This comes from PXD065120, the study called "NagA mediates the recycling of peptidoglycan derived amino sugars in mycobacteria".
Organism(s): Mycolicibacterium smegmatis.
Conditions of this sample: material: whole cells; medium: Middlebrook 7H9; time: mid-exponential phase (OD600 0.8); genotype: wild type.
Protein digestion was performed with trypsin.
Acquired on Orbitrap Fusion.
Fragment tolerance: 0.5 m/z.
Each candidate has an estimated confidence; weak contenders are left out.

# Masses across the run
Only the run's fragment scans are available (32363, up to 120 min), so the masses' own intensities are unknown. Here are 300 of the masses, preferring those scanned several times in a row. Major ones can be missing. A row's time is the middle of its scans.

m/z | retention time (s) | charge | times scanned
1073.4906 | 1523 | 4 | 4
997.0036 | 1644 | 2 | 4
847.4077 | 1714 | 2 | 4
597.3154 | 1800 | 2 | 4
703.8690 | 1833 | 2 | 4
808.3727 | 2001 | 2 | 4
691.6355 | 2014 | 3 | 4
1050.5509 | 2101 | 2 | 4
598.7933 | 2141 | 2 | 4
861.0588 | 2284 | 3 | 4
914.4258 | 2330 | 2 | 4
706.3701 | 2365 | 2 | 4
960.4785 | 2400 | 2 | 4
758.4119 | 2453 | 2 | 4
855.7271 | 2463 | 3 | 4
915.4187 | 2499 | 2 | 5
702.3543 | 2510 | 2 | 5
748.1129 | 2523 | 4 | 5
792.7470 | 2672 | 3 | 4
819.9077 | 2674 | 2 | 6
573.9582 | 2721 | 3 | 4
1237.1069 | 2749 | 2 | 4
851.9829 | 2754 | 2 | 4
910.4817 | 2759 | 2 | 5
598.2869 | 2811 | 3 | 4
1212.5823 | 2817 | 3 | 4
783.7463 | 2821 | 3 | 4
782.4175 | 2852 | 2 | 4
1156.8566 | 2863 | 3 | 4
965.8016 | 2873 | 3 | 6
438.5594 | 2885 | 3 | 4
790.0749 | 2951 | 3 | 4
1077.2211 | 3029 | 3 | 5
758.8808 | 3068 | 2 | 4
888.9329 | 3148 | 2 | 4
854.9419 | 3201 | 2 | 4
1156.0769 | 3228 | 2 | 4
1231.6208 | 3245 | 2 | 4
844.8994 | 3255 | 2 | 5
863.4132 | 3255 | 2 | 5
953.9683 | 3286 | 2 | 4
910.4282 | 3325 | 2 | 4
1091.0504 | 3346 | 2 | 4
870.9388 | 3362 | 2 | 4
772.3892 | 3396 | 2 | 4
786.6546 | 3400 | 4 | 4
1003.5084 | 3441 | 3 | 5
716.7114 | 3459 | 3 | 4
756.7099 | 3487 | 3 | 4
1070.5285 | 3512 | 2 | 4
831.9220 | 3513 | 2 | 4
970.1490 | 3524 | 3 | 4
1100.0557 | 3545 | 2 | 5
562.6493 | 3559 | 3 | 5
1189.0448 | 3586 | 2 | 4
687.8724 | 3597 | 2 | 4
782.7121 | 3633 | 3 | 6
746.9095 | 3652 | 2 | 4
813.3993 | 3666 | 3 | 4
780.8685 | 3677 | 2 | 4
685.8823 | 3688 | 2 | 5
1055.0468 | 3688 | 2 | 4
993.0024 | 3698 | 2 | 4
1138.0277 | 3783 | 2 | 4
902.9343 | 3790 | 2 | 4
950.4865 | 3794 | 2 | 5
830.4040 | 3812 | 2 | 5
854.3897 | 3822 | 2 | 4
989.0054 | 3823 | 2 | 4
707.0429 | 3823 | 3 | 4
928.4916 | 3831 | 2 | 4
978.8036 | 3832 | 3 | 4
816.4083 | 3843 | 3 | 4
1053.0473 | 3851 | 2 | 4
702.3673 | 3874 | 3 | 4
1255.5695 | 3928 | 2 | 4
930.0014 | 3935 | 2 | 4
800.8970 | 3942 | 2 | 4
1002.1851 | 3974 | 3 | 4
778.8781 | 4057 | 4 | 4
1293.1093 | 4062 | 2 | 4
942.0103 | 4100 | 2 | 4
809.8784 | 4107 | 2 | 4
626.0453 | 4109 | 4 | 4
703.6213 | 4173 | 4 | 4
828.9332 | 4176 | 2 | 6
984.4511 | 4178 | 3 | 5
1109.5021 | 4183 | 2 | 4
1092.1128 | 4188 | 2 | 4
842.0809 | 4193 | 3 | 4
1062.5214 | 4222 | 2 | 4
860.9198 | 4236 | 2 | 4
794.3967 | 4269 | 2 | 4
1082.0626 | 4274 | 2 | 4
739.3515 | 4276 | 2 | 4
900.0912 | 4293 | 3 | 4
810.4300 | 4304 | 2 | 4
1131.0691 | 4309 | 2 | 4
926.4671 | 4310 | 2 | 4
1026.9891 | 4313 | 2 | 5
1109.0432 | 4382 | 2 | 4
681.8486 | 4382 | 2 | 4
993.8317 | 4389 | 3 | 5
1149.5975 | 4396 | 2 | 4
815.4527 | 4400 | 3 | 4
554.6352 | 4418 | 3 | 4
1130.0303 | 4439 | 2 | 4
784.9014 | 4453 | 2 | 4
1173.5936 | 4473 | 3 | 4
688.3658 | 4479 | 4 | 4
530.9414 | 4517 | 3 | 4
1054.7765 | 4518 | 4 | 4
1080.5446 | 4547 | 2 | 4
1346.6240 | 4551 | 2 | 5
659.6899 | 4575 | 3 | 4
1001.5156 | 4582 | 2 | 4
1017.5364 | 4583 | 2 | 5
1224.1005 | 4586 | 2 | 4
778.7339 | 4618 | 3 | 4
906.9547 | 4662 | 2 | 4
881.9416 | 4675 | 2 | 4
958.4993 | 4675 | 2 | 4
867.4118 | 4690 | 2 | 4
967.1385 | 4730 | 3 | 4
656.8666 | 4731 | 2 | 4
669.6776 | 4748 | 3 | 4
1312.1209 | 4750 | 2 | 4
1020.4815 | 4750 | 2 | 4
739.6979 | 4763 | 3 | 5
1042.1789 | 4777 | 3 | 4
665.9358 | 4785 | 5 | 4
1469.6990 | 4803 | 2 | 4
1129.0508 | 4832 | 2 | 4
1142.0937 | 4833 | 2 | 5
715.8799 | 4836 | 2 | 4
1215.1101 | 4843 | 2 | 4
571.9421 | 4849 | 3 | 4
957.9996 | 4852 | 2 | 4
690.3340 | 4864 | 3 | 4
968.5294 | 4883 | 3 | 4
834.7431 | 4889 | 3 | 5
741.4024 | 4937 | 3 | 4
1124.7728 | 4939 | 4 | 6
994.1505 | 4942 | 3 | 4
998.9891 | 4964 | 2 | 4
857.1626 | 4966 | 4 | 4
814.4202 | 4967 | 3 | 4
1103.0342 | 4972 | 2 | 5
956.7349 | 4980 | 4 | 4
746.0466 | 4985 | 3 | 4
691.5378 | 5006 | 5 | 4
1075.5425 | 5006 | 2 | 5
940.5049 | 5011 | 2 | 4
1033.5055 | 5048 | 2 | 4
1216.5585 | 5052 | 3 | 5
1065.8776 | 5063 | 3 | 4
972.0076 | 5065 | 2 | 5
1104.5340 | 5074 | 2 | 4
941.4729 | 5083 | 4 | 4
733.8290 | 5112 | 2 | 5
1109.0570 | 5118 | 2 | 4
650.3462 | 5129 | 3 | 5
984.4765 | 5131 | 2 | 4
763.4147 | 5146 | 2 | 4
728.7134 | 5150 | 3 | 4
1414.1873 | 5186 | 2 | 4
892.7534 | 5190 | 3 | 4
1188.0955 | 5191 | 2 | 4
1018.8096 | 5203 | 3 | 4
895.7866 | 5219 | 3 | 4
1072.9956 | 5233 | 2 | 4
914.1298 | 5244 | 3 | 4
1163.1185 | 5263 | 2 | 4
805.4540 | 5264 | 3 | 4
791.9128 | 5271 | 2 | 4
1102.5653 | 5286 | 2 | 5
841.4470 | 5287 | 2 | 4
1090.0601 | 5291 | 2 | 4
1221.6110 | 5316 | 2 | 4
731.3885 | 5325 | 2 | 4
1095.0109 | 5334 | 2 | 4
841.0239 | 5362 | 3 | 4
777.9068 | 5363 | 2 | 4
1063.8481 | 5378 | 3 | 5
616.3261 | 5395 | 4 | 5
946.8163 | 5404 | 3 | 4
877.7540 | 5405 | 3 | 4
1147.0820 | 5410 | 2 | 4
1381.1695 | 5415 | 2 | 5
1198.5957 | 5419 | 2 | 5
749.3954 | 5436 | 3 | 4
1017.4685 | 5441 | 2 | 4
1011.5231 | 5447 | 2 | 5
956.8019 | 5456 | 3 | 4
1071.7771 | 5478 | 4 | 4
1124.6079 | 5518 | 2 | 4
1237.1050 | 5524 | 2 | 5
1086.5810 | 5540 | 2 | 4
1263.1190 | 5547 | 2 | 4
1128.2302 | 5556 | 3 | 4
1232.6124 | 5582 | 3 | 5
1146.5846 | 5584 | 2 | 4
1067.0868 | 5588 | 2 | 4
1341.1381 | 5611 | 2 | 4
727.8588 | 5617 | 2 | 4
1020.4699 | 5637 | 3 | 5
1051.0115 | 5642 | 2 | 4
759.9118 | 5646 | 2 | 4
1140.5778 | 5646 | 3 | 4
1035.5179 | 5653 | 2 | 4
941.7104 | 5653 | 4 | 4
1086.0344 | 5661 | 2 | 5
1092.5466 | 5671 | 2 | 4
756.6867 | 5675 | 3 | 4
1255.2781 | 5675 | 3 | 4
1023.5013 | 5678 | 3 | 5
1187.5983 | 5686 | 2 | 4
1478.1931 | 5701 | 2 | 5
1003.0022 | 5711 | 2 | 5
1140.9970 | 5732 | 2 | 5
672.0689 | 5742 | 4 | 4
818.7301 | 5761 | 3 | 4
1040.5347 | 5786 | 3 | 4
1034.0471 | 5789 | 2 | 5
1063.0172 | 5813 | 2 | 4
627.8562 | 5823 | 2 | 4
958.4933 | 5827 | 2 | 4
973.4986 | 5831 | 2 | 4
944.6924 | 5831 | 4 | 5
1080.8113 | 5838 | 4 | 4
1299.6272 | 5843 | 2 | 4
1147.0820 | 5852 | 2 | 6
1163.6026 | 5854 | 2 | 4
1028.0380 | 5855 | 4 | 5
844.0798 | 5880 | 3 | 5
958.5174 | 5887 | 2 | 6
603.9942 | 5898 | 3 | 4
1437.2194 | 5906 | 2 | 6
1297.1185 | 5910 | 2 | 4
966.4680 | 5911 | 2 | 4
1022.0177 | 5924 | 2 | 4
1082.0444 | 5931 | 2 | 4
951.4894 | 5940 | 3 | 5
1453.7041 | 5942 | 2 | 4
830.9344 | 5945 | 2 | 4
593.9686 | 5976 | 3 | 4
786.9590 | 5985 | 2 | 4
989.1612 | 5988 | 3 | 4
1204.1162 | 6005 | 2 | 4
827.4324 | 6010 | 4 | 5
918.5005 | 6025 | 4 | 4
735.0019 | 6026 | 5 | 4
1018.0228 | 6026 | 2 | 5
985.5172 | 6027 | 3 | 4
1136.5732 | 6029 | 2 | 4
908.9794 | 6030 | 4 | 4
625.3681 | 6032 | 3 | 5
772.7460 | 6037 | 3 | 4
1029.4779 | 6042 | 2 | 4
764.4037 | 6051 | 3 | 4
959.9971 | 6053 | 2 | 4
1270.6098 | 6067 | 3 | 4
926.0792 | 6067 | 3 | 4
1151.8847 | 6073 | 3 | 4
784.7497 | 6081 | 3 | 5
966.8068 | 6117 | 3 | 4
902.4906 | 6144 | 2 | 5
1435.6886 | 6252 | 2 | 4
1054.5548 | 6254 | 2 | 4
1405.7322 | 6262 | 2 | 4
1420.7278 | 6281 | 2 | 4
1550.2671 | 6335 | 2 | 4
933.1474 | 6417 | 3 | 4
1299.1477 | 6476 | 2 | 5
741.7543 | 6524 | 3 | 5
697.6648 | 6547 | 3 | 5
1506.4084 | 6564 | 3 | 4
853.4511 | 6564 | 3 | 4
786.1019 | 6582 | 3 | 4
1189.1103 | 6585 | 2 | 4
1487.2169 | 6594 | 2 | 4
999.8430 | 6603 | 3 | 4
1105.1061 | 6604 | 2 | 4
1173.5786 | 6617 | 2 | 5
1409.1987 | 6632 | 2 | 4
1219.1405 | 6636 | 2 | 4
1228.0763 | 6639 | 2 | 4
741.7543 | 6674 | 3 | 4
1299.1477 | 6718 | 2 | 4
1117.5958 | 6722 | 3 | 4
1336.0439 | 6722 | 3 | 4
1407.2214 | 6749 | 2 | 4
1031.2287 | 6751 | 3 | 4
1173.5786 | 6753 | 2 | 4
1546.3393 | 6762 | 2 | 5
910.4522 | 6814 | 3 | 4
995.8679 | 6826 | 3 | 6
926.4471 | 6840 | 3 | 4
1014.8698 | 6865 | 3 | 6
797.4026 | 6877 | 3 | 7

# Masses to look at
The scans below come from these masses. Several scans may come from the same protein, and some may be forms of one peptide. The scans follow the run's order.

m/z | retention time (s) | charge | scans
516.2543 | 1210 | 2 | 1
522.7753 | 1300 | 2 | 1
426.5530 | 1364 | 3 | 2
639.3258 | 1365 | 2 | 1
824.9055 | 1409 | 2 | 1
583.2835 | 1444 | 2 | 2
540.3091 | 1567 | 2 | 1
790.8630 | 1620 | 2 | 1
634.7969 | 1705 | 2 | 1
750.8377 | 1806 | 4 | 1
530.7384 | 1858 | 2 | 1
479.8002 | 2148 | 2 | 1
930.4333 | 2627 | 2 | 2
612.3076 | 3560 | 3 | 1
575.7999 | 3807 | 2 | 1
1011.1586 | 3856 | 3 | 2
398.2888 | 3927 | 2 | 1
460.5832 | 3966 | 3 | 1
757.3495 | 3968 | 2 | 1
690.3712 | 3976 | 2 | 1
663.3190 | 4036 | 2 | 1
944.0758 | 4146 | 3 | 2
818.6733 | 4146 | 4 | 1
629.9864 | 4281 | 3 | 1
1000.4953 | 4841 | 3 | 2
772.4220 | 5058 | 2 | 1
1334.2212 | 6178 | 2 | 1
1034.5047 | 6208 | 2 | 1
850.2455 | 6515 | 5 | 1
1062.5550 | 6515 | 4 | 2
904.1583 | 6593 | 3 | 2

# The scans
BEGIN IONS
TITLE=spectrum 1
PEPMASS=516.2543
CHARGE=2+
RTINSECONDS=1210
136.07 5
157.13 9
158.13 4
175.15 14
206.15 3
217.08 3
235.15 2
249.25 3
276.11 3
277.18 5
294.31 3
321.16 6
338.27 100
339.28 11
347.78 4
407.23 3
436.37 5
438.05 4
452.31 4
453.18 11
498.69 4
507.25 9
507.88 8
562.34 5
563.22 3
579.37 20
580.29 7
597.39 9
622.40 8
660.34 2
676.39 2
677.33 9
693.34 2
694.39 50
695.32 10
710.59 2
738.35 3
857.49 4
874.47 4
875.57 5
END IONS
Interpretation: RHGLDN[+0.9840]YR - near certain
Peak annotations:
- 175.15: y(1)
- 338.27: y(2)
- 453.18: y(3)
- 738.35: y(6)
- 875.57: y(7)
- 294.31: b(2)
- 579.37: b(5)
- 694.39: b(6)
- 157.13: y(1)-H2O
- 321.16: y(2)-NH3
- 277.18: b(2)-NH3
- 562.34: b(5)-NH3
- 676.39: b(6)-H2O
- 677.33: b(6)-NH3
- 507.25: precursor-H2O²⁺
- 136.07: immonium Y
- 563.22: b(5)-NH3 M+1
- 580.29: b(5) M+1
- 695.32: b(6) M+1

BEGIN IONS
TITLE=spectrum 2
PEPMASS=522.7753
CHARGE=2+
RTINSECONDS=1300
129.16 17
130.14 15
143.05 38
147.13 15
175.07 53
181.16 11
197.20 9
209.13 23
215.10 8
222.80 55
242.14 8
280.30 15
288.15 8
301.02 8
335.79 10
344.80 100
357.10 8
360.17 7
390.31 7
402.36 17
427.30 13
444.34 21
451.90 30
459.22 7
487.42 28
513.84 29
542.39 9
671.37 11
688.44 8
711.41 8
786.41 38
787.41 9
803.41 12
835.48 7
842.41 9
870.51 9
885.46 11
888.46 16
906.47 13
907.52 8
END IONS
Interpretation: AAVDEDIRR - near certain
Peak annotations:
- 175.07: y(1)
- 444.34: y(3)
- 280.30: y(4)²⁺
- 688.44: y(5)
- 344.80: y(5)²⁺
- 803.41: y(6)
- 402.36: y(6)²⁺
- 451.90: y(7)²⁺
- 487.42: y(8)²⁺
- 143.05: b(2)
- 242.14: b(3)
- 357.10: b(4)
- 870.51: b(8)
- 427.30: y(3)-NH3
- 542.39: y(4)-NH3
- 671.37: y(5)-NH3
- 786.41: y(6)-NH3
- 885.46: y(7)-NH3
- 842.41: a(8)
- 513.84: precursor-H2O²⁺
- 787.41: y(6)-NH3 M+1

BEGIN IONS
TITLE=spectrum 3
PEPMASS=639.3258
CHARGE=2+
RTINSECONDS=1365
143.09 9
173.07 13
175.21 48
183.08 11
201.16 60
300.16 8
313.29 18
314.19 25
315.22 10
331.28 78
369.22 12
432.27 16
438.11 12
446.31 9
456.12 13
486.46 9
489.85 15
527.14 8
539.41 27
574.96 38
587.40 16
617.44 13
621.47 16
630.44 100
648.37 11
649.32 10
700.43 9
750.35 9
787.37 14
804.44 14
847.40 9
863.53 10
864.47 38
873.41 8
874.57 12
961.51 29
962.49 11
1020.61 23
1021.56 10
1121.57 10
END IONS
Interpretation: EAVSSSLTGDRR - near certain
Peak annotations:
- 175.21: y(1)
- 331.28: y(2)
- 804.44: y(7)
- 489.85: y(9)²⁺
- 539.41: y(10)²⁺
- 574.96: y(11)²⁺
- 201.16: b(2)
- 300.16: b(3)
- 313.29: y(2)-H2O
- 314.19: y(2)-NH3
- 587.40: y(5)-NH3
- 700.43: y(6)-NH3
- 787.37: y(7)-NH3
- 873.41: y(8)-H2O
- 874.57: y(8)-NH3
- 961.51: y(9)-NH3
- 183.08: b(2)-H2O
- 369.22: b(4)-H2O
- 456.12: b(5)-H2O
- 173.07: a(2)
- 446.31: y(3) or a(5)
- 630.44: precursor-H2O²⁺
- 962.49: y(9)-NH3 M+1

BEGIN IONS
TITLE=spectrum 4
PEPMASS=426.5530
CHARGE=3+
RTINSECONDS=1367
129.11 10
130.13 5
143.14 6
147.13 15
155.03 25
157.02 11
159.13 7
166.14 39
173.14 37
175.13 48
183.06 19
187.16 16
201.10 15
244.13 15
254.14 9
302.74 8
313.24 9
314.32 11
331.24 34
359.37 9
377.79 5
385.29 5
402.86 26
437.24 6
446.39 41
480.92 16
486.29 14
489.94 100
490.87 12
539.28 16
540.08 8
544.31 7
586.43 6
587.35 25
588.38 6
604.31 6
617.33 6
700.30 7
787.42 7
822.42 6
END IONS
Same neutral mass as scan 3, in a different charge state and at about the same time. Shared peaks include scan 3's b(2), y(1), y(2), y(9)²⁺ and y(10)²⁺.
Interpretation: EAVSSSLTGDRR - near certain
Peak annotations:
- 175.13: y(1)
- 331.24: y(2)
- 166.14: y(2)²⁺
- 604.31: y(5)
- 302.74: y(5)²⁺
- 359.37: y(6)²⁺
- 402.86: y(7)²⁺
- 489.94: y(9)²⁺
- 539.28: y(10)²⁺
- 201.10: b(2)
- 157.02: y(1)-H2O
- 313.24: y(2)-H2O
- 314.32: y(2)-NH3
- 486.29: y(4)-NH3
- 586.43: y(5)-H2O
- 587.35: y(5)-NH3
- 700.30: y(6)-NH3
- 787.42: y(7)-NH3
- 437.24: y(8)-H2O²⁺
- 480.92: y(9)-H2O²⁺
- 183.06: b(2)-H2O
- 173.14: a(2)
- 446.39: y(3) or y(8)²⁺
- 588.38: y(5)-NH3 M+1

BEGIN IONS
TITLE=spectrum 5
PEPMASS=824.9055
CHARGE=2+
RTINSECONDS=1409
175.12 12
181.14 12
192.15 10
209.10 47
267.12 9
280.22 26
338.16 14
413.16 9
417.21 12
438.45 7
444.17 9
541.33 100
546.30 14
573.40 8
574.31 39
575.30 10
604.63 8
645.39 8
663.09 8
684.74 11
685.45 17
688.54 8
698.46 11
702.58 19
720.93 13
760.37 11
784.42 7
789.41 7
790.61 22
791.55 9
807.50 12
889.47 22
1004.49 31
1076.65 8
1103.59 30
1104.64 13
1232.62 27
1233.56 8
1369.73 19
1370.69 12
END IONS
Interpretation: AHAHEVDVTDGATVAR - near certain
Peak annotations:
- 175.12: y(1)
- 574.31: y(6)
- 790.61: y(8)
- 889.47: y(9)
- 1004.49: y(10)
- 1103.59: y(11)
- 1232.62: y(12)
- 1369.73: y(13)
- 685.45: y(13)²⁺
- 720.93: y(14)²⁺
- 789.41: y(15)²⁺
- 209.10: b(2)
- 280.22: b(3)
- 417.21: b(4)
- 546.30: b(5)
- 645.39: b(6)
- 760.37: b(7)
- 702.58: b(14)²⁺
- 181.14: a(2)
- 575.30: y(6) M+1
- 791.55: y(8) M+1
- 1104.64: y(11) M+1
- 1233.56: y(12) M+1
- 1370.69: y(13) M+1

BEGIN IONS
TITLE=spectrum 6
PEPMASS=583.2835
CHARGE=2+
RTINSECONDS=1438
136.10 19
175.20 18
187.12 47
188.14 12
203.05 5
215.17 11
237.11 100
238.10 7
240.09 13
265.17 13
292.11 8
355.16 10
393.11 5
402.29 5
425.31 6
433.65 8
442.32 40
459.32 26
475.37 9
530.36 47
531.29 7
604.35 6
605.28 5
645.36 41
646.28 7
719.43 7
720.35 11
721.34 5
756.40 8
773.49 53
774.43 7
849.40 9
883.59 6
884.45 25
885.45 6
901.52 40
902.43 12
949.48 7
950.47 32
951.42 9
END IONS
Interpretation: TYQQDAGNIR - near certain
Peak annotations:
- 175.20: y(1)
- 402.29: y(3)
- 459.32: y(4)
- 530.36: y(5)
- 645.36: y(6)
- 773.49: y(7)
- 901.52: y(8)
- 265.17: b(2)
- 393.11: b(3)
- 756.40: y(7)-NH3
- 883.59: y(8)-H2O
- 884.45: y(8)-NH3
- 237.11: a(2)
- 442.32: y(4)-NH3 or y(8)-H2O²⁺
- 136.10: immonium Y
- 531.29: y(5) M+1
- 646.28: y(6) M+1
- 774.43: y(7) M+1
- 885.45: y(8)-NH3 M+1
- 902.43: y(8) M+1

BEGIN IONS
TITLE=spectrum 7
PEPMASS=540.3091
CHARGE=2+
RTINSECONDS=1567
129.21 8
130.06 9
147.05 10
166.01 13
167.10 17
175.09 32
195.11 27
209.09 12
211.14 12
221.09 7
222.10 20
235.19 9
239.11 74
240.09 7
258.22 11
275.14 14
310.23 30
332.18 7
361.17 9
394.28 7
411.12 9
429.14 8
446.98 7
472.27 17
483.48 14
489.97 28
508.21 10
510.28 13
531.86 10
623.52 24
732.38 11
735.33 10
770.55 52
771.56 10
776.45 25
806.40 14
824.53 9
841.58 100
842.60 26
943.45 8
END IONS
Interpretation: THAFIVVHR - near certain
Peak annotations:
- 175.09: y(1)
- 411.12: y(3)
- 510.28: y(4)
- 623.52: y(5)
- 770.55: y(6)
- 841.58: y(7)
- 489.97: y(8)²⁺
- 239.11: b(2)
- 310.23: b(3)
- 394.28: y(3)-NH3
- 824.53: y(7)-NH3
- 221.09: b(2)-H2O
- 211.14: a(2)
- 771.56: y(6) M+1
- 842.60: y(7) M+1

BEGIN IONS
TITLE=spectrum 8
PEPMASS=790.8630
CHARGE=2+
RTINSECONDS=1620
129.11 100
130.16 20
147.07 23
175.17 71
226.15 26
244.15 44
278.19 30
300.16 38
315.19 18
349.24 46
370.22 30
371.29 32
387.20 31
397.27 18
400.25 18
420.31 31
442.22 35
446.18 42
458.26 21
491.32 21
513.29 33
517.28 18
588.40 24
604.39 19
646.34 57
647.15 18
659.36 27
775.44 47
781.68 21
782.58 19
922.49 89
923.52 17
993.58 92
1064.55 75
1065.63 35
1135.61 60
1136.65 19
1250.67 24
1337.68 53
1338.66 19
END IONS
Interpretation: KDSDAAAFESTAPDR - near certain
Peak annotations:
- 175.17: y(1)
- 387.20: y(3)
- 458.26: y(4)
- 646.34: y(6)
- 775.44: y(7)
- 922.49: y(8)
- 993.58: y(9)
- 1064.55: y(10)
- 1135.61: y(11)
- 1250.67: y(12)
- 1337.68: y(13)
- 244.15: b(2)
- 446.18: b(4)
- 517.28: b(5)
- 588.40: b(6)
- 659.36: b(7)
- 370.22: y(3)-NH3
- 226.15: b(2)-H2O
- 781.68: precursor-H2O²⁺
- 647.15: y(6) M+1
- 923.52: y(8) M+1
- 1065.63: y(10) M+1
- 1136.65: y(11) M+1
- 1338.66: y(13) M+1

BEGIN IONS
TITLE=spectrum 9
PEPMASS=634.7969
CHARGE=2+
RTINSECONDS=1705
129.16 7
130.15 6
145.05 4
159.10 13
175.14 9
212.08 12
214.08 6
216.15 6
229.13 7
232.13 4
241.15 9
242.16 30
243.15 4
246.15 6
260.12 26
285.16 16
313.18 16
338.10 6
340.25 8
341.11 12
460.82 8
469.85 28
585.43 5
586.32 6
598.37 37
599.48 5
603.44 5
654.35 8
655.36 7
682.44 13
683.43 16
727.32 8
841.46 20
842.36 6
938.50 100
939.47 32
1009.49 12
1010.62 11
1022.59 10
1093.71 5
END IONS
Interpretation: SAATRDEYAER - very likely
Peak annotations:
- 175.14: y(1)
- 938.50: y(7)
- 469.85: y(7)²⁺
- 159.10: b(2)
- 460.82: y(7)-H2O²⁺
- 1022.59: y(8)-NH3
- 212.08: b(3)-H2O
- 313.18: b(4)-H2O
- 585.43: b(6)-NH3
- 939.47: y(7) M+1

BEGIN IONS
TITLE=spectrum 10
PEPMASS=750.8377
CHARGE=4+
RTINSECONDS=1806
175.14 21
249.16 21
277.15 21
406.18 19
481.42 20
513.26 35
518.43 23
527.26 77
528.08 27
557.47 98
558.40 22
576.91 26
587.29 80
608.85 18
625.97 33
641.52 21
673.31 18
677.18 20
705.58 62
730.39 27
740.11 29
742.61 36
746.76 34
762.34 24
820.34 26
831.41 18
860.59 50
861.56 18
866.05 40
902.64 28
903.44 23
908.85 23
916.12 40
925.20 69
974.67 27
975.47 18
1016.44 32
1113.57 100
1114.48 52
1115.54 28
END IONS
Interpretation: M[+15.9949]EEHTQGSHVEAGIVEHPNAEDFGHAR - near certain
Peak annotations:
- 175.14: y(1)
- 587.29: y(5)
- 831.41: y(7)
- 902.64: y(8)
- 1016.44: y(9)
- 1113.57: y(10)
- 557.47: y(10)²⁺
- 625.97: y(11)²⁺
- 740.11: y(13)²⁺
- 860.59: y(16)²⁺
- 925.20: y(17)²⁺
- 974.67: y(18)²⁺
- 820.34: y(23)³⁺
- 866.05: y(24)³⁺
- 908.85: y(25)³⁺
- 277.15: b(2)
- 406.18: b(3)
- 527.26: b(9)²⁺
- 576.91: b(10)²⁺
- 641.52: b(11)²⁺
- 677.18: b(12)²⁺
- 705.58: b(13)²⁺
- 249.16: a(2)
- 916.12: b(8) or y(17)-H2O²⁺
- 1114.48: y(10) M+1

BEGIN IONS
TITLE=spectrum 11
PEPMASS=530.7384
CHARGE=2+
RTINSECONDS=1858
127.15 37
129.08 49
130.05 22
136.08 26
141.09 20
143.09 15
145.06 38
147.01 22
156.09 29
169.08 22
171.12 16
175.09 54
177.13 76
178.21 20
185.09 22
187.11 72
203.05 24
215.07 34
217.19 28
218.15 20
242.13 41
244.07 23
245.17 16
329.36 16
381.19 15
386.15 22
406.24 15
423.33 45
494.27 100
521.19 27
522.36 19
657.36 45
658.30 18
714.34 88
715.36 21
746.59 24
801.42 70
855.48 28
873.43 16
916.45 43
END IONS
Interpretation: GSDSGYATFR - near certain
Peak annotations:
- 175.09: y(1)
- 423.33: y(3)
- 494.27: y(4)
- 657.36: y(5)
- 329.36: y(5)²⁺
- 714.34: y(6)
- 801.42: y(7)
- 916.45: y(8)
- 145.06: b(2)
- 406.24: y(3)-NH3
- 127.15: b(2)-H2O
- 242.13: b(3)-H2O
- 386.15: b(5)-H2O
- 136.08: immonium Y
- 658.30: y(5) M+1
- 715.36: y(6) M+1

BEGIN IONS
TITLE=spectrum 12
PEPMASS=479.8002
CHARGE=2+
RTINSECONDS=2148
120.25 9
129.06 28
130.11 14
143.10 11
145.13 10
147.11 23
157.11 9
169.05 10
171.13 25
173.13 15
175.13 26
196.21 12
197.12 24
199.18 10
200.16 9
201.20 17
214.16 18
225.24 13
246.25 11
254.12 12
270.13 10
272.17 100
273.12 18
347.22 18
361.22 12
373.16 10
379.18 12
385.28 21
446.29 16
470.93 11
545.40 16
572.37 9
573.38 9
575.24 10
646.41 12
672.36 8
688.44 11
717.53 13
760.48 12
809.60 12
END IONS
Interpretation: QLATVVTVK - near certain
Peak annotations:
- 147.11: y(1)
- 246.25: y(2)
- 347.22: y(3)
- 446.29: y(4)
- 545.40: y(5)
- 646.41: y(6)
- 717.53: y(7)
- 129.06: y(1)-H2O
- 214.16: a(2)
- 470.93: precursor-H2O²⁺

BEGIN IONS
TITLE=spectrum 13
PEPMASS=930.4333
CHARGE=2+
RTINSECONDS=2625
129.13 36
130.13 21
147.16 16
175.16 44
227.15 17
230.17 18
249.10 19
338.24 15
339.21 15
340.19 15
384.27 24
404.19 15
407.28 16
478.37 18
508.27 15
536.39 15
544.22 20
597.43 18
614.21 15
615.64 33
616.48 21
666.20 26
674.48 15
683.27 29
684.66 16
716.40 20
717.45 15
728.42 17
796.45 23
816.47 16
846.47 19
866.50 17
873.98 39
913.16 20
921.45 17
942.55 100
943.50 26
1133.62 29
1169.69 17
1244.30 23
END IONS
Interpretation: EGTNC[+57.0215]ENLPETHAFLK - very likely
Peak annotations:
- 147.16: y(1)
- 407.28: y(3)
- 478.37: y(4)
- 615.64: y(5)
- 716.40: y(6)
- 942.55: y(8)
- 1169.69: y(10)
- 129.13: y(1)-H2O
- 597.43: y(5)-H2O
- 384.27: b(4)-H2O
- 544.22: b(5)-H2O
- 921.45: precursor-H2O²⁺
- 943.50: y(8) M+1

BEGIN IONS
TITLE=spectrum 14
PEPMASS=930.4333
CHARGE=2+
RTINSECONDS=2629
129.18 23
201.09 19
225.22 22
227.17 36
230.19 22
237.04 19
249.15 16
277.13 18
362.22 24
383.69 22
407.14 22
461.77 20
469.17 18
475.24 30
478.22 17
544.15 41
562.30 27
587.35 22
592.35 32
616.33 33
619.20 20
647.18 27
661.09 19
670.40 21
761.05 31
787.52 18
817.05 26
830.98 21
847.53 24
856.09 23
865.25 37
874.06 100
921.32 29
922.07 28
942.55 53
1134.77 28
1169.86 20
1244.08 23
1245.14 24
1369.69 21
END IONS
Same precursor as scan 13 and at about the same time. The peaks in common include that scan's y(3), y(4) and y(8).
Interpretation: EGTNC[+57.0215]ENLPETHAFLK - very likely
Peak annotations:
- 407.14: y(3)
- 478.22: y(4)
- 942.55: y(8)
- 562.30: b(5)
- 129.18: y(1)-H2O
- 544.15: b(5)-H2O
- 921.32: precursor-H2O²⁺

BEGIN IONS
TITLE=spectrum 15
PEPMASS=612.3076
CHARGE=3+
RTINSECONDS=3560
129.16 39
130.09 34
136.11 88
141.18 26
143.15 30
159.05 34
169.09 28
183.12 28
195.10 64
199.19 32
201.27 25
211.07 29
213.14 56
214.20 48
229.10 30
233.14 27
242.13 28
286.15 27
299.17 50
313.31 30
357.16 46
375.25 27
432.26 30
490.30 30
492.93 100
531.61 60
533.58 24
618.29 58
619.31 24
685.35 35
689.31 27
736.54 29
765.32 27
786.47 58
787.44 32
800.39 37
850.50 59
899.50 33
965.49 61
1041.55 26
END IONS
Interpretation: LLTHWDAPDPAQDSLR - very likely
Peak annotations:
- 375.25: y(3)
- 490.30: y(4)
- 618.29: y(5)
- 689.31: y(6)
- 786.47: y(7)
- 233.14: b(4)²⁺
- 765.32: b(14)-H2O²⁺
- 199.19: a(2)
- 159.05: immonium W
- 619.31: y(5) M+1
- 787.44: y(7) M+1

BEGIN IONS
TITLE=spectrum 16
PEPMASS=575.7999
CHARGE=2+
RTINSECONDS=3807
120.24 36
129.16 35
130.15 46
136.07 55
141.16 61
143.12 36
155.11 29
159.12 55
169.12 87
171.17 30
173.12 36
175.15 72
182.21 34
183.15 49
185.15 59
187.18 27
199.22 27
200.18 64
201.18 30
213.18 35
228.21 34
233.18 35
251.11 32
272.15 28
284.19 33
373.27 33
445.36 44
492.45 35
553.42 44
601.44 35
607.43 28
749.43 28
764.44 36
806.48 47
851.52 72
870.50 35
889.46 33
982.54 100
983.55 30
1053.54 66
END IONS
Interpretation: PAMSYLDVVR - near certain
Peak annotations:
- 175.15: y(1)
- 373.27: y(3)
- 601.44: y(5)
- 764.44: y(6)
- 851.52: y(7)
- 982.54: y(8)
- 1053.54: y(9)
- 169.12: b(2)
- 141.16: a(2)
- 272.15: a(3)
- 136.07: immonium Y
- 983.55: y(8) M+1

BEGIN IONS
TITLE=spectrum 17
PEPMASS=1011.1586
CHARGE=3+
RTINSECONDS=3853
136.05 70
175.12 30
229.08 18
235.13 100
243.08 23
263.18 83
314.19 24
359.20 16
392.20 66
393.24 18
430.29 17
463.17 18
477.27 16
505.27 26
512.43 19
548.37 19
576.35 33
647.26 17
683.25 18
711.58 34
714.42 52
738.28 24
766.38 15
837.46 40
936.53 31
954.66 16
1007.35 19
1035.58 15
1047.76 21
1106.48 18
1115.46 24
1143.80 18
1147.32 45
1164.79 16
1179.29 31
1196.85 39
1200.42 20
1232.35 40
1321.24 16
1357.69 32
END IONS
Interpretation: YVELAVAQADSGAHVVGPSGM[+15.9949]M[+15.9949]DGQVAAIR - very likely
Peak annotations:
- 175.12: y(1)
- 359.20: y(3)
- 430.29: y(4)
- 714.42: y(7)
- 711.58: y(14)²⁺
- 1143.80: y(23)²⁺
- 1179.29: y(24)²⁺
- 263.18: b(2)
- 392.20: b(3)
- 505.27: b(4)
- 576.35: b(5)
- 1106.48: y(10)-NH3
- 235.13: a(2)
- 477.27: a(4)
- 548.37: a(5)
- 136.05: immonium Y
- 393.24: b(3) M+1

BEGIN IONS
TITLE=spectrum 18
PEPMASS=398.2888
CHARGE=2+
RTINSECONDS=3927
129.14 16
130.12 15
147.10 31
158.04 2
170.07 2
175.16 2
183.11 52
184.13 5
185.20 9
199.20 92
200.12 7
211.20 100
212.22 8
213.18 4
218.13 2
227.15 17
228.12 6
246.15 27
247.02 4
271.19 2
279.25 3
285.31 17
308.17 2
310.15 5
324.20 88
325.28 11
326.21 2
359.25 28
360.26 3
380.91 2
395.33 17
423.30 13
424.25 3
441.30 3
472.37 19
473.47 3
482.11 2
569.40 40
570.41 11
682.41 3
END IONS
Interpretation: LLPLLVK - near certain
Peak annotations:
- 147.10: y(1)
- 246.15: y(2)
- 359.25: y(3)
- 472.37: y(4)
- 569.40: y(5)
- 285.31: y(5)²⁺
- 682.41: y(6)
- 227.15: b(2)
- 324.20: b(3)
- 129.14: y(1)-H2O
- 199.20: a(2)
- 360.26: y(3) M+1
- 473.47: y(4) M+1
- 570.41: y(5) M+1

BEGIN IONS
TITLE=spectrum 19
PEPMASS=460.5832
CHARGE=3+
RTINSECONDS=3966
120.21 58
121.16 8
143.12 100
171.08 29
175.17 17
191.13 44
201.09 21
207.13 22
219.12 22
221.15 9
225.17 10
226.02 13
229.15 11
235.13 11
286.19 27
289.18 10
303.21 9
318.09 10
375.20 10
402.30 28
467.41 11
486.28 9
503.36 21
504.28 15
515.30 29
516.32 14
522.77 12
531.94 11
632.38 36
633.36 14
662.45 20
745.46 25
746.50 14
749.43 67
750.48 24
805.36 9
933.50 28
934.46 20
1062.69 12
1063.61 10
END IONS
Interpretation: FAVEGMLESIRK - near certain
Peak annotations:
- 303.21: y(2)
- 503.36: y(4)
- 632.38: y(5)
- 745.46: y(6)
- 933.50: y(8)
- 467.41: y(8)²⁺
- 1062.69: y(9)
- 531.94: y(9)²⁺
- 219.12: b(2)
- 286.19: y(2)-NH3
- 522.77: y(9)-H2O²⁺
- 201.09: b(2)-H2O
- 191.13: a(2)
- 318.09: b(3) or b(6)²⁺
- 486.28: b(5)-H2O or y(4)-NH3
- 120.21: immonium F
- 633.36: y(5) M+1
- 746.50: y(6) M+1
- 934.46: y(8) M+1
- 1063.61: y(9) M+1

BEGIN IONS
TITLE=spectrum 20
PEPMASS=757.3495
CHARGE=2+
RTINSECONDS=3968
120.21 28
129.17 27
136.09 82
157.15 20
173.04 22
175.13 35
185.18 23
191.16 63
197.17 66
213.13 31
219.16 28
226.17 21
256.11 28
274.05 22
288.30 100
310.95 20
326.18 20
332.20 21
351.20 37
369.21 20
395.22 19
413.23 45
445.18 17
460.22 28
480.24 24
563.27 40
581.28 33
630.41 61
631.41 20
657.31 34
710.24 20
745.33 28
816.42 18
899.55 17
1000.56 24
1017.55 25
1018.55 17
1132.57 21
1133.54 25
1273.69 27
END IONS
Interpretation: AFYDSNADGIGDLR - near certain
Peak annotations:
- 175.13: y(1)
- 288.30: y(2)
- 460.22: y(4)
- 630.41: y(6)
- 745.33: y(7)
- 816.42: y(8)
- 1017.55: y(10)
- 1132.57: y(11)
- 219.16: b(2)
- 157.15: y(1)-H2O
- 1000.56: y(10)-NH3
- 480.24: b(4)-NH3
- 191.16: a(2)
- 120.21: immonium F
- 136.09: immonium Y
- 631.41: y(6) M+1
- 1018.55: y(10) M+1

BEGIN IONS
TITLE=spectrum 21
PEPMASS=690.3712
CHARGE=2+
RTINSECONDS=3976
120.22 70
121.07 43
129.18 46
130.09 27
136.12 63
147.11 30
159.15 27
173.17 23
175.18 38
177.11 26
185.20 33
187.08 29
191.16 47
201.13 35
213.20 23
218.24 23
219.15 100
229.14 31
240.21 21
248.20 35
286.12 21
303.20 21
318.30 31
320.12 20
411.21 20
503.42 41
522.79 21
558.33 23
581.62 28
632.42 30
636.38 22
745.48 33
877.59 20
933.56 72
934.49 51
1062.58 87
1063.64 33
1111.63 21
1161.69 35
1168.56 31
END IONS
The same neutral mass as scan 19, at another charge and at about the same time. The peaks in common include that scan's b(2), y(2), y(4), y(5), y(6), y(8) and y(9).
Interpretation: FAVEGMLESIRK - near certain
Peak annotations:
- 147.11: y(1)
- 303.20: y(2)
- 503.42: y(4)
- 632.42: y(5)
- 745.48: y(6)
- 933.56: y(8)
- 1062.58: y(9)
- 1161.69: y(10)
- 581.62: y(10)²⁺
- 219.15: b(2)
- 318.30: b(3)
- 877.59: b(8)
- 129.18: y(1)-H2O
- 522.79: y(9)-H2O²⁺
- 201.13: b(2)-H2O
- 191.16: a(2)
- 934.49: y(8) M+1
- 1063.64: y(9) M+1

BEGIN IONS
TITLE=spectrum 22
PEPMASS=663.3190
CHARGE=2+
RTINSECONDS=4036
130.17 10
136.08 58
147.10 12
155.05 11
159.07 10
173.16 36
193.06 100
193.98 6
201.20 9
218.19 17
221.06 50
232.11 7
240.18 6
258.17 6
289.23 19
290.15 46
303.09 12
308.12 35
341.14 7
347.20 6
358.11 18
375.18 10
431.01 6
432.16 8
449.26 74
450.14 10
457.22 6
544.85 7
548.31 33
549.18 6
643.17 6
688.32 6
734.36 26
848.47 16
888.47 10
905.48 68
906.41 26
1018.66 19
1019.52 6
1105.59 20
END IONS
Interpretation: GYSLGNWVC[+57.0215]AAK - near certain
Peak annotations:
- 147.10: y(1)
- 218.19: y(2)
- 289.23: y(3)
- 449.26: y(4)
- 548.31: y(5)
- 734.36: y(6)
- 848.47: y(7)
- 905.48: y(8)
- 1018.66: y(9)
- 1105.59: y(10)
- 221.06: b(2)
- 308.12: b(3)
- 130.17: y(1)-NH3
- 201.20: y(2)-NH3
- 432.16: y(4)-NH3
- 888.47: y(8)-NH3
- 290.15: b(3)-H2O
- 193.06: a(2)
- 136.08: immonium Y
- 159.07: immonium W
- 450.14: y(4) M+1
- 549.18: y(5) M+1
- 906.41: y(8) M+1

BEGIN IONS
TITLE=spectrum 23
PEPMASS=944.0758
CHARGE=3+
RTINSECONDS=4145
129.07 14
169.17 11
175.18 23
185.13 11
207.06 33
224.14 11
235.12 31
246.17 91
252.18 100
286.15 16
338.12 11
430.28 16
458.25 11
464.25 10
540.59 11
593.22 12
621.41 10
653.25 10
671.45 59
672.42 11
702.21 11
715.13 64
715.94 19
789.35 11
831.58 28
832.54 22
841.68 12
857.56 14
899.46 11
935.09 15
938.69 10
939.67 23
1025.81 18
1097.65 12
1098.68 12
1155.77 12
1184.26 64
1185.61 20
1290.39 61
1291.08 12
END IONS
Interpretation: HNPDGPYGDFYVWSDTSDRYPDAR - very likely
Peak annotations:
- 175.18: y(1)
- 246.17: y(2)
- 458.25: y(4)
- 621.41: y(5)
- 939.67: y(15)²⁺
- 1025.81: y(17)²⁺
- 1155.77: y(19)²⁺
- 1184.26: y(20)²⁺
- 1290.39: y(22)²⁺
- 252.18: b(2)
- 464.25: b(4)
- 235.12: b(2)-NH3
- 224.14: a(2)

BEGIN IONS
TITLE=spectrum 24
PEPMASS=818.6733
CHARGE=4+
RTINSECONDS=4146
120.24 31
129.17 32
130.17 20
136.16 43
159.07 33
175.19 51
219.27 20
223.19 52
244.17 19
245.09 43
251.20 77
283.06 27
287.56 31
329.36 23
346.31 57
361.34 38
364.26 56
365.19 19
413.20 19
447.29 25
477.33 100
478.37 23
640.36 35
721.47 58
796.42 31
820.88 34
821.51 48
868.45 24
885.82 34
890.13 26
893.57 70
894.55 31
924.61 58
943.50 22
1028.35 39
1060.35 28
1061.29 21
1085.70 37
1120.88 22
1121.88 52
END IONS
Interpretation: HLILPM[+15.9949]FVADGIDEPRPINSM[+15.9949]PGVVQHTR - very likely
Peak annotations:
- 175.19: y(1)
- 413.20: y(3)
- 640.36: y(5)
- 796.42: y(7)
- 893.57: y(8)
- 447.29: y(8)²⁺
- 1060.35: y(19)²⁺
- 251.20: b(2)
- 364.26: b(3)
- 477.33: b(4)
- 721.47: b(6)
- 361.34: b(6)²⁺
- 868.45: b(7)
- 346.31: b(3)-H2O
- 223.19: a(2)
- 120.24: immonium F
- 365.19: b(3) M+1
- 478.37: b(4) M+1
- 894.55: y(8) M+1

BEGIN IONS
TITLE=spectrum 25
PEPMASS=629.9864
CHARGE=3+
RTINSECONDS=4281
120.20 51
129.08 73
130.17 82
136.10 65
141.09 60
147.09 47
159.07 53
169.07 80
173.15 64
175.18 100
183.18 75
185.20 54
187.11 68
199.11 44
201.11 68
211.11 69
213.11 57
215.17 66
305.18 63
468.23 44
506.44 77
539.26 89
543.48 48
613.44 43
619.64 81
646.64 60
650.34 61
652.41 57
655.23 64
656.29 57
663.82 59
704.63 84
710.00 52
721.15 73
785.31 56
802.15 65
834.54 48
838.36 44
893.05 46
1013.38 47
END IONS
Interpretation: DGLDAAGHTDVAILAYSAK - near certain
Peak annotations:
- 147.09: y(1)
- 305.18: y(3)
- 468.23: y(4)
- 539.26: y(5)
- 652.41: y(6)
- 802.15: y(16)²⁺
- 173.15: b(2)
- 838.36: b(9)
- 129.08: y(1)-H2O
- 136.10: immonium Y

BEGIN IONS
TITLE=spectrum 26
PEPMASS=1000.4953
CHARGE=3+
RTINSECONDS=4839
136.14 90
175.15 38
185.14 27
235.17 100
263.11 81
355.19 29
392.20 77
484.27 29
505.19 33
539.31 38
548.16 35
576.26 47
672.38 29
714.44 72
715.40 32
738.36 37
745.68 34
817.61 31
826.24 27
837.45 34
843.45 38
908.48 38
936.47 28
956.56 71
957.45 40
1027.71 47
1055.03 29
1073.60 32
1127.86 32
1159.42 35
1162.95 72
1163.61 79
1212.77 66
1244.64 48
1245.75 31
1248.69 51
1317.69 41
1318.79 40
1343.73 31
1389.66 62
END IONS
Compared with scan 17, this peptide measures about 31.99 Da lighter. The peaks in common include that scan's b(2), b(3), b(4), b(5), y(1) and y(7). Moved by the same mass, divided by the ion's charge: that scan's y(23)²⁺ to 1127.86.
Interpretation: YVELAVAQADSGAHVVGPSGMMDGQVAAIR - very likely
Peak annotations:
- 175.15: y(1)
- 714.44: y(7)
- 1389.66: y(14)
- 1127.86: y(23)²⁺
- 1212.77: y(25)²⁺
- 263.11: b(2)
- 392.20: b(3)
- 505.19: b(4)
- 576.26: b(5)
- 235.17: a(2)
- 1162.95: y(24)²⁺ or b(24)-H2O²⁺
- 136.14: immonium Y
- 715.40: y(7) M+1

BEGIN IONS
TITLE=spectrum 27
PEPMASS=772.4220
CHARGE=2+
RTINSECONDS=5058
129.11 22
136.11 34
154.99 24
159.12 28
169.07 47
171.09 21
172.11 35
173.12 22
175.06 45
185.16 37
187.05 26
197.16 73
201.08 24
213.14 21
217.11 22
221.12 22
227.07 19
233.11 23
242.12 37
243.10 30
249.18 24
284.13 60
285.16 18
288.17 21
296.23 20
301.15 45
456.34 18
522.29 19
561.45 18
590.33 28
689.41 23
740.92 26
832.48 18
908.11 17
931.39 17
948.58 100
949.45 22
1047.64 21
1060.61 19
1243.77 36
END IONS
Interpretation: NGEPVVPLTDYVLK - very likely
Peak annotations:
- 522.29: y(4)
- 948.58: y(8)
- 1047.64: y(9)
- 1243.77: y(11)
- 172.11: b(2)
- 301.15: b(3)
- 129.11: y(1)-H2O
- 242.12: y(2)-H2O
- 154.99: b(2)-NH3
- 284.13: b(3)-NH3
- 136.11: immonium Y
- 949.45: y(8) M+1

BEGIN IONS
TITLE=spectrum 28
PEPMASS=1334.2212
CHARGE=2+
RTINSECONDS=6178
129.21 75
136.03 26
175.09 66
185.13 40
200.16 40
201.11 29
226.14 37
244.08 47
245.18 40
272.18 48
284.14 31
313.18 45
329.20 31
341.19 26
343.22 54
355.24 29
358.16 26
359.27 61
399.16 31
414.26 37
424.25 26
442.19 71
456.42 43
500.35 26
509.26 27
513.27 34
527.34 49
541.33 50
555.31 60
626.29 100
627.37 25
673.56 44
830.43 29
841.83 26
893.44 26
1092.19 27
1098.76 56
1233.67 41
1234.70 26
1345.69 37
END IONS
Interpretation: AAEAVLAILDEPEPPAHLVLGSDALR - very likely
Peak annotations:
- 175.09: y(1)
- 359.27: y(3)
- 830.43: y(8)
- 1345.69: y(13)
- 673.56: y(13)²⁺
- 272.18: b(3)
- 343.22: b(4)
- 442.19: b(5)
- 555.31: b(6)
- 626.29: b(7)
- 341.19: y(3)-H2O
- 424.25: b(5)-H2O
- 244.08: a(3)
- 414.26: a(5)
- 527.34: a(6)
- 627.37: b(7) M+1

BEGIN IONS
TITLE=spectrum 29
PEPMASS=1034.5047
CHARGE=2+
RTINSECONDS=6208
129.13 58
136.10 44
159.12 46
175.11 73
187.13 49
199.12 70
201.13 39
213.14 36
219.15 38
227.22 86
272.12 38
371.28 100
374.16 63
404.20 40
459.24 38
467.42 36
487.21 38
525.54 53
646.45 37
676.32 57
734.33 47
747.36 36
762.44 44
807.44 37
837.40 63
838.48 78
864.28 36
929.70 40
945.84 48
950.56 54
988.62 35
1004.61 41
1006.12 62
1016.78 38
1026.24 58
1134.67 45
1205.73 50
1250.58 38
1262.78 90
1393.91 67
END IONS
Interpretation: IIFVDTEESNWTFDPVR - very likely
Peak annotations:
- 175.11: y(1)
- 371.28: y(3)
- 734.33: y(6)
- 1250.58: y(10)
- 227.22: b(2)
- 374.16: b(3)
- 199.12: a(2)
- 159.12: immonium W

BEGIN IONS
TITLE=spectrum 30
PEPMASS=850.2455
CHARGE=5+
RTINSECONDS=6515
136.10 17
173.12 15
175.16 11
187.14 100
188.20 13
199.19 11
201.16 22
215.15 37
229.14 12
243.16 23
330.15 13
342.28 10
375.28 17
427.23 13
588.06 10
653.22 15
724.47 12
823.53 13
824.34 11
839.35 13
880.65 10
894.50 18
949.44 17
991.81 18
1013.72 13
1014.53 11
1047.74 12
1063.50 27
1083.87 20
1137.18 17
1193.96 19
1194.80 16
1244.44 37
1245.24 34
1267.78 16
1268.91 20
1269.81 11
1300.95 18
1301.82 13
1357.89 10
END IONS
Interpretation: TIDLAESHAVAPTVELLTNFVEHLRPALEQLGEYDTVR - very likely
Peak annotations:
- 175.16: y(1)
- 375.28: y(3)
- 653.22: y(5)
- 839.35: y(7)
- 880.65: y(15)²⁺
- 1193.96: y(20)²⁺
- 215.15: b(2)
- 330.15: b(3)
- 187.14: a(2)
- 1013.72: y(17)²⁺ or b(28)³⁺
- 1063.50: y(9)-NH3 or y(18)²⁺
- 1244.44: y(21)²⁺ or b(23)²⁺
- 136.10: immonium Y

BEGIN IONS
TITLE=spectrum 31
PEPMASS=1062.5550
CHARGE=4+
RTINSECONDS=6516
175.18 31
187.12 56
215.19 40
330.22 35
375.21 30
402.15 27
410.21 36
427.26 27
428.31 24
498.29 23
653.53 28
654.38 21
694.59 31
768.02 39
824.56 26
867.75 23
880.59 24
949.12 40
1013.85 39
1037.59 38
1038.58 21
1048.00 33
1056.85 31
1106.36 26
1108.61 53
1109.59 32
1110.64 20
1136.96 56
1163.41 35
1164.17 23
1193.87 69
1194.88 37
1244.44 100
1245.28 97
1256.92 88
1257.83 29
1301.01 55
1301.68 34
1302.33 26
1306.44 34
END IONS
Same neutral mass as scan 30, at another charge and at about the same time. Shared peaks include that scan's b(2), b(3), y(1), y(3), y(15)²⁺ and y(20)²⁺.
Interpretation: TIDLAESHAVAPTVELLTNFVEHLRPALEQLGEYDTVR - near certain
Peak annotations:
- 175.18: y(1)
- 375.21: y(3)
- 880.59: y(15)²⁺
- 949.12: y(16)²⁺
- 1193.87: y(20)²⁺
- 1244.44: y(21)²⁺
- 215.19: b(2)
- 330.22: b(3)
- 1037.59: b(10)
- 1108.61: b(11)
- 768.02: b(15)²⁺
- 1301.68: b(24)²⁺
- 1056.85: b(29)³⁺
- 187.12: a(2)
- 867.75: y(22)³⁺ or b(24)³⁺
- 1013.85: b(28)³⁺ or y(17)²⁺
- 1136.96: y(19)²⁺ or b(31)³⁺
- 1038.58: b(10) M+1
- 1109.59: b(11) M+1

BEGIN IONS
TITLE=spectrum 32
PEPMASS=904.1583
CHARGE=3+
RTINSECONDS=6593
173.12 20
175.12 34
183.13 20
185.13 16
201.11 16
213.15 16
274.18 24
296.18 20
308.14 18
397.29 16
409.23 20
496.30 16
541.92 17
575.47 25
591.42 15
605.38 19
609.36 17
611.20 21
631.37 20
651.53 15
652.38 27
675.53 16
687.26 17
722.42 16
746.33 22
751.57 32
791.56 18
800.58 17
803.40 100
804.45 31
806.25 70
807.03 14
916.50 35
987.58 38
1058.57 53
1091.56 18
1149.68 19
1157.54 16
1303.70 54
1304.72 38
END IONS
Interpretation: FPISEILAQTPPIPDTAQWGIFLR - very likely
Peak annotations:
- 175.12: y(1)
- 605.38: y(5)
- 791.56: y(6)
- 1091.56: y(9)
- 1303.70: y(11)
- 652.38: y(11)²⁺
- 806.25: y(14)²⁺
- 687.26: b(6)
- 800.58: b(7)
- 1304.72: y(11) M+1

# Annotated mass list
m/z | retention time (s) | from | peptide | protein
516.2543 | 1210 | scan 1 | RHGLDN[+0.9840]YR | LYZ of Gallus gallus, a contaminant
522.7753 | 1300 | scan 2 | AAVDEDIRR | Short chain dehydrogenase (A0QXU2)
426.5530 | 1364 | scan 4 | EAVSSSLTGDRR | hemB
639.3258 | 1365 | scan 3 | EAVSSSLTGDRR | hemB
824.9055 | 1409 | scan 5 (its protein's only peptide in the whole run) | AHAHEVDVTDGATVAR | Short-chain dehydrogenase/reductase SDR (I7GBT8) (rests on one peptide)
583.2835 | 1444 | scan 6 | TYQQDAGNIR | hemB
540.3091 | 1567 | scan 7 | THAFIVVHR | DegV family protein (A0R108)
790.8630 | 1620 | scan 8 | KDSDAAAFESTAPDR | Short chain dehydrogenase (A0QXU2)
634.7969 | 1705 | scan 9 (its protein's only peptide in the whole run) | SAATRDEYAER | Conserved hypothetical membrane protein (I7G805) (rests on one peptide)
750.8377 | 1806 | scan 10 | M[+15.9949]EEHTQGSHVEAGIVEHPNAEDFGHAR | treS
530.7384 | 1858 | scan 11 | GSDSGYATFR | MSMEG_5590
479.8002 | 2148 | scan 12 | QLATVVTVK | Anti-sigma-factor antagonist (I7G221)
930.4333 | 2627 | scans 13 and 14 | EGTNC[+57.0215]ENLPETHAFLK | treS
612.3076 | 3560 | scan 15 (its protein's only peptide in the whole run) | LLTHWDAPDPAQDSLR | NUDIX hydrolase (I7FYV7) (rests on one peptide)
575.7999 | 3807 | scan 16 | PAMSYLDVVR | hemB
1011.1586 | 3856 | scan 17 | YVELAVAQADSGAHVVGPSGM[+15.9949]M[+15.9949]DGQVAAIR | hemB
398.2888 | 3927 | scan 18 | LLPLLVK | Anti-sigma-factor antagonist (I7G221)
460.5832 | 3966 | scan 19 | FAVEGMLESIRK | Short chain dehydrogenase (A0QXU2)
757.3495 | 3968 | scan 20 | AFYDSNADGIGDLR | treS
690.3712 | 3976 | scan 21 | FAVEGMLESIRK | Short chain dehydrogenase (A0QXU2)
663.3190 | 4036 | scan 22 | GYSLGNWVC[+57.0215]AAK | LYZ of Gallus gallus, a contaminant
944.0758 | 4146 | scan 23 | HNPDGPYGDFYVWSDTSDRYPDAR | treS
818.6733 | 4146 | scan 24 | HLILPM[+15.9949]FVADGIDEPRPINSM[+15.9949]PGVVQHTR | hemB
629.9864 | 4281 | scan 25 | DGLDAAGHTDVAILAYSAK | hemB
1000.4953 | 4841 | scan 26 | YVELAVAQADSGAHVVGPSGMMDGQVAAIR | hemB
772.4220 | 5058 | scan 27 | NGEPVVPLTDYVLK | MSMEG_5590
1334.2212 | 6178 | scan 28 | AAEAVLAILDEPEPPAHLVLGSDALR | Short chain dehydrogenase (A0QXU2)
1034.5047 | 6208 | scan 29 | IIFVDTEESNWTFDPVR | treS
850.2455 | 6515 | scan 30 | TIDLAESHAVAPTVELLTNFVEHLRPALEQLGEYDTVR | MSMEG_5590
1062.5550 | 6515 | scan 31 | TIDLAESHAVAPTVELLTNFVEHLRPALEQLGEYDTVR | MSMEG_5590
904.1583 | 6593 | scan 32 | FPISEILAQTPPIPDTAQWGIFLR | treS

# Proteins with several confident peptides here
- Scans 1 and 22: 2 peptides of Lysozyme C (LYZ, P00698, Gallus gallus), a common contaminant. These scans cover residues 32-51 of its 147 residues.
- Scans 2, 8, 19, 21 and 28: 4 peptides of Short chain dehydrogenase (MSMEG_3426, A0QXU2). These scans cover residues 34-48, 152-163, 224-249 and 256-264 of its 283 residues.
- Scans 3, 4, 6, 16, 17, 24, 25 and 26: 6 peptides of Delta-aminolevulinic acid dehydratase (hemB, A0QR20). These scans cover residues 30-58, 151-199, 210-231 and 252-261 of its 326 residues.
- Scans 10, 13, 14, 20, 23, 29 and 32: 6 peptides of Trehalose synthase/amylase TreS (treS, A0R6E0). These scans cover residues 1-27, 48-61, 146-186, 239-254 and 316-339 of its 593 residues.
- Scans 11, 27, 30 and 31: 3 peptides of Putative glutamate--cysteine ligase 2-3 (MSMEG_5590, A0R3T8). These scans cover residues 163-172, 260-273 and 288-325 of its 365 residues.
- Scans 12 and 18: 2 peptides of Anti-sigma-factor antagonist (MSMEI_0570, I7G221). These scans cover residues 34-42 and 141-147 of its 149 residues.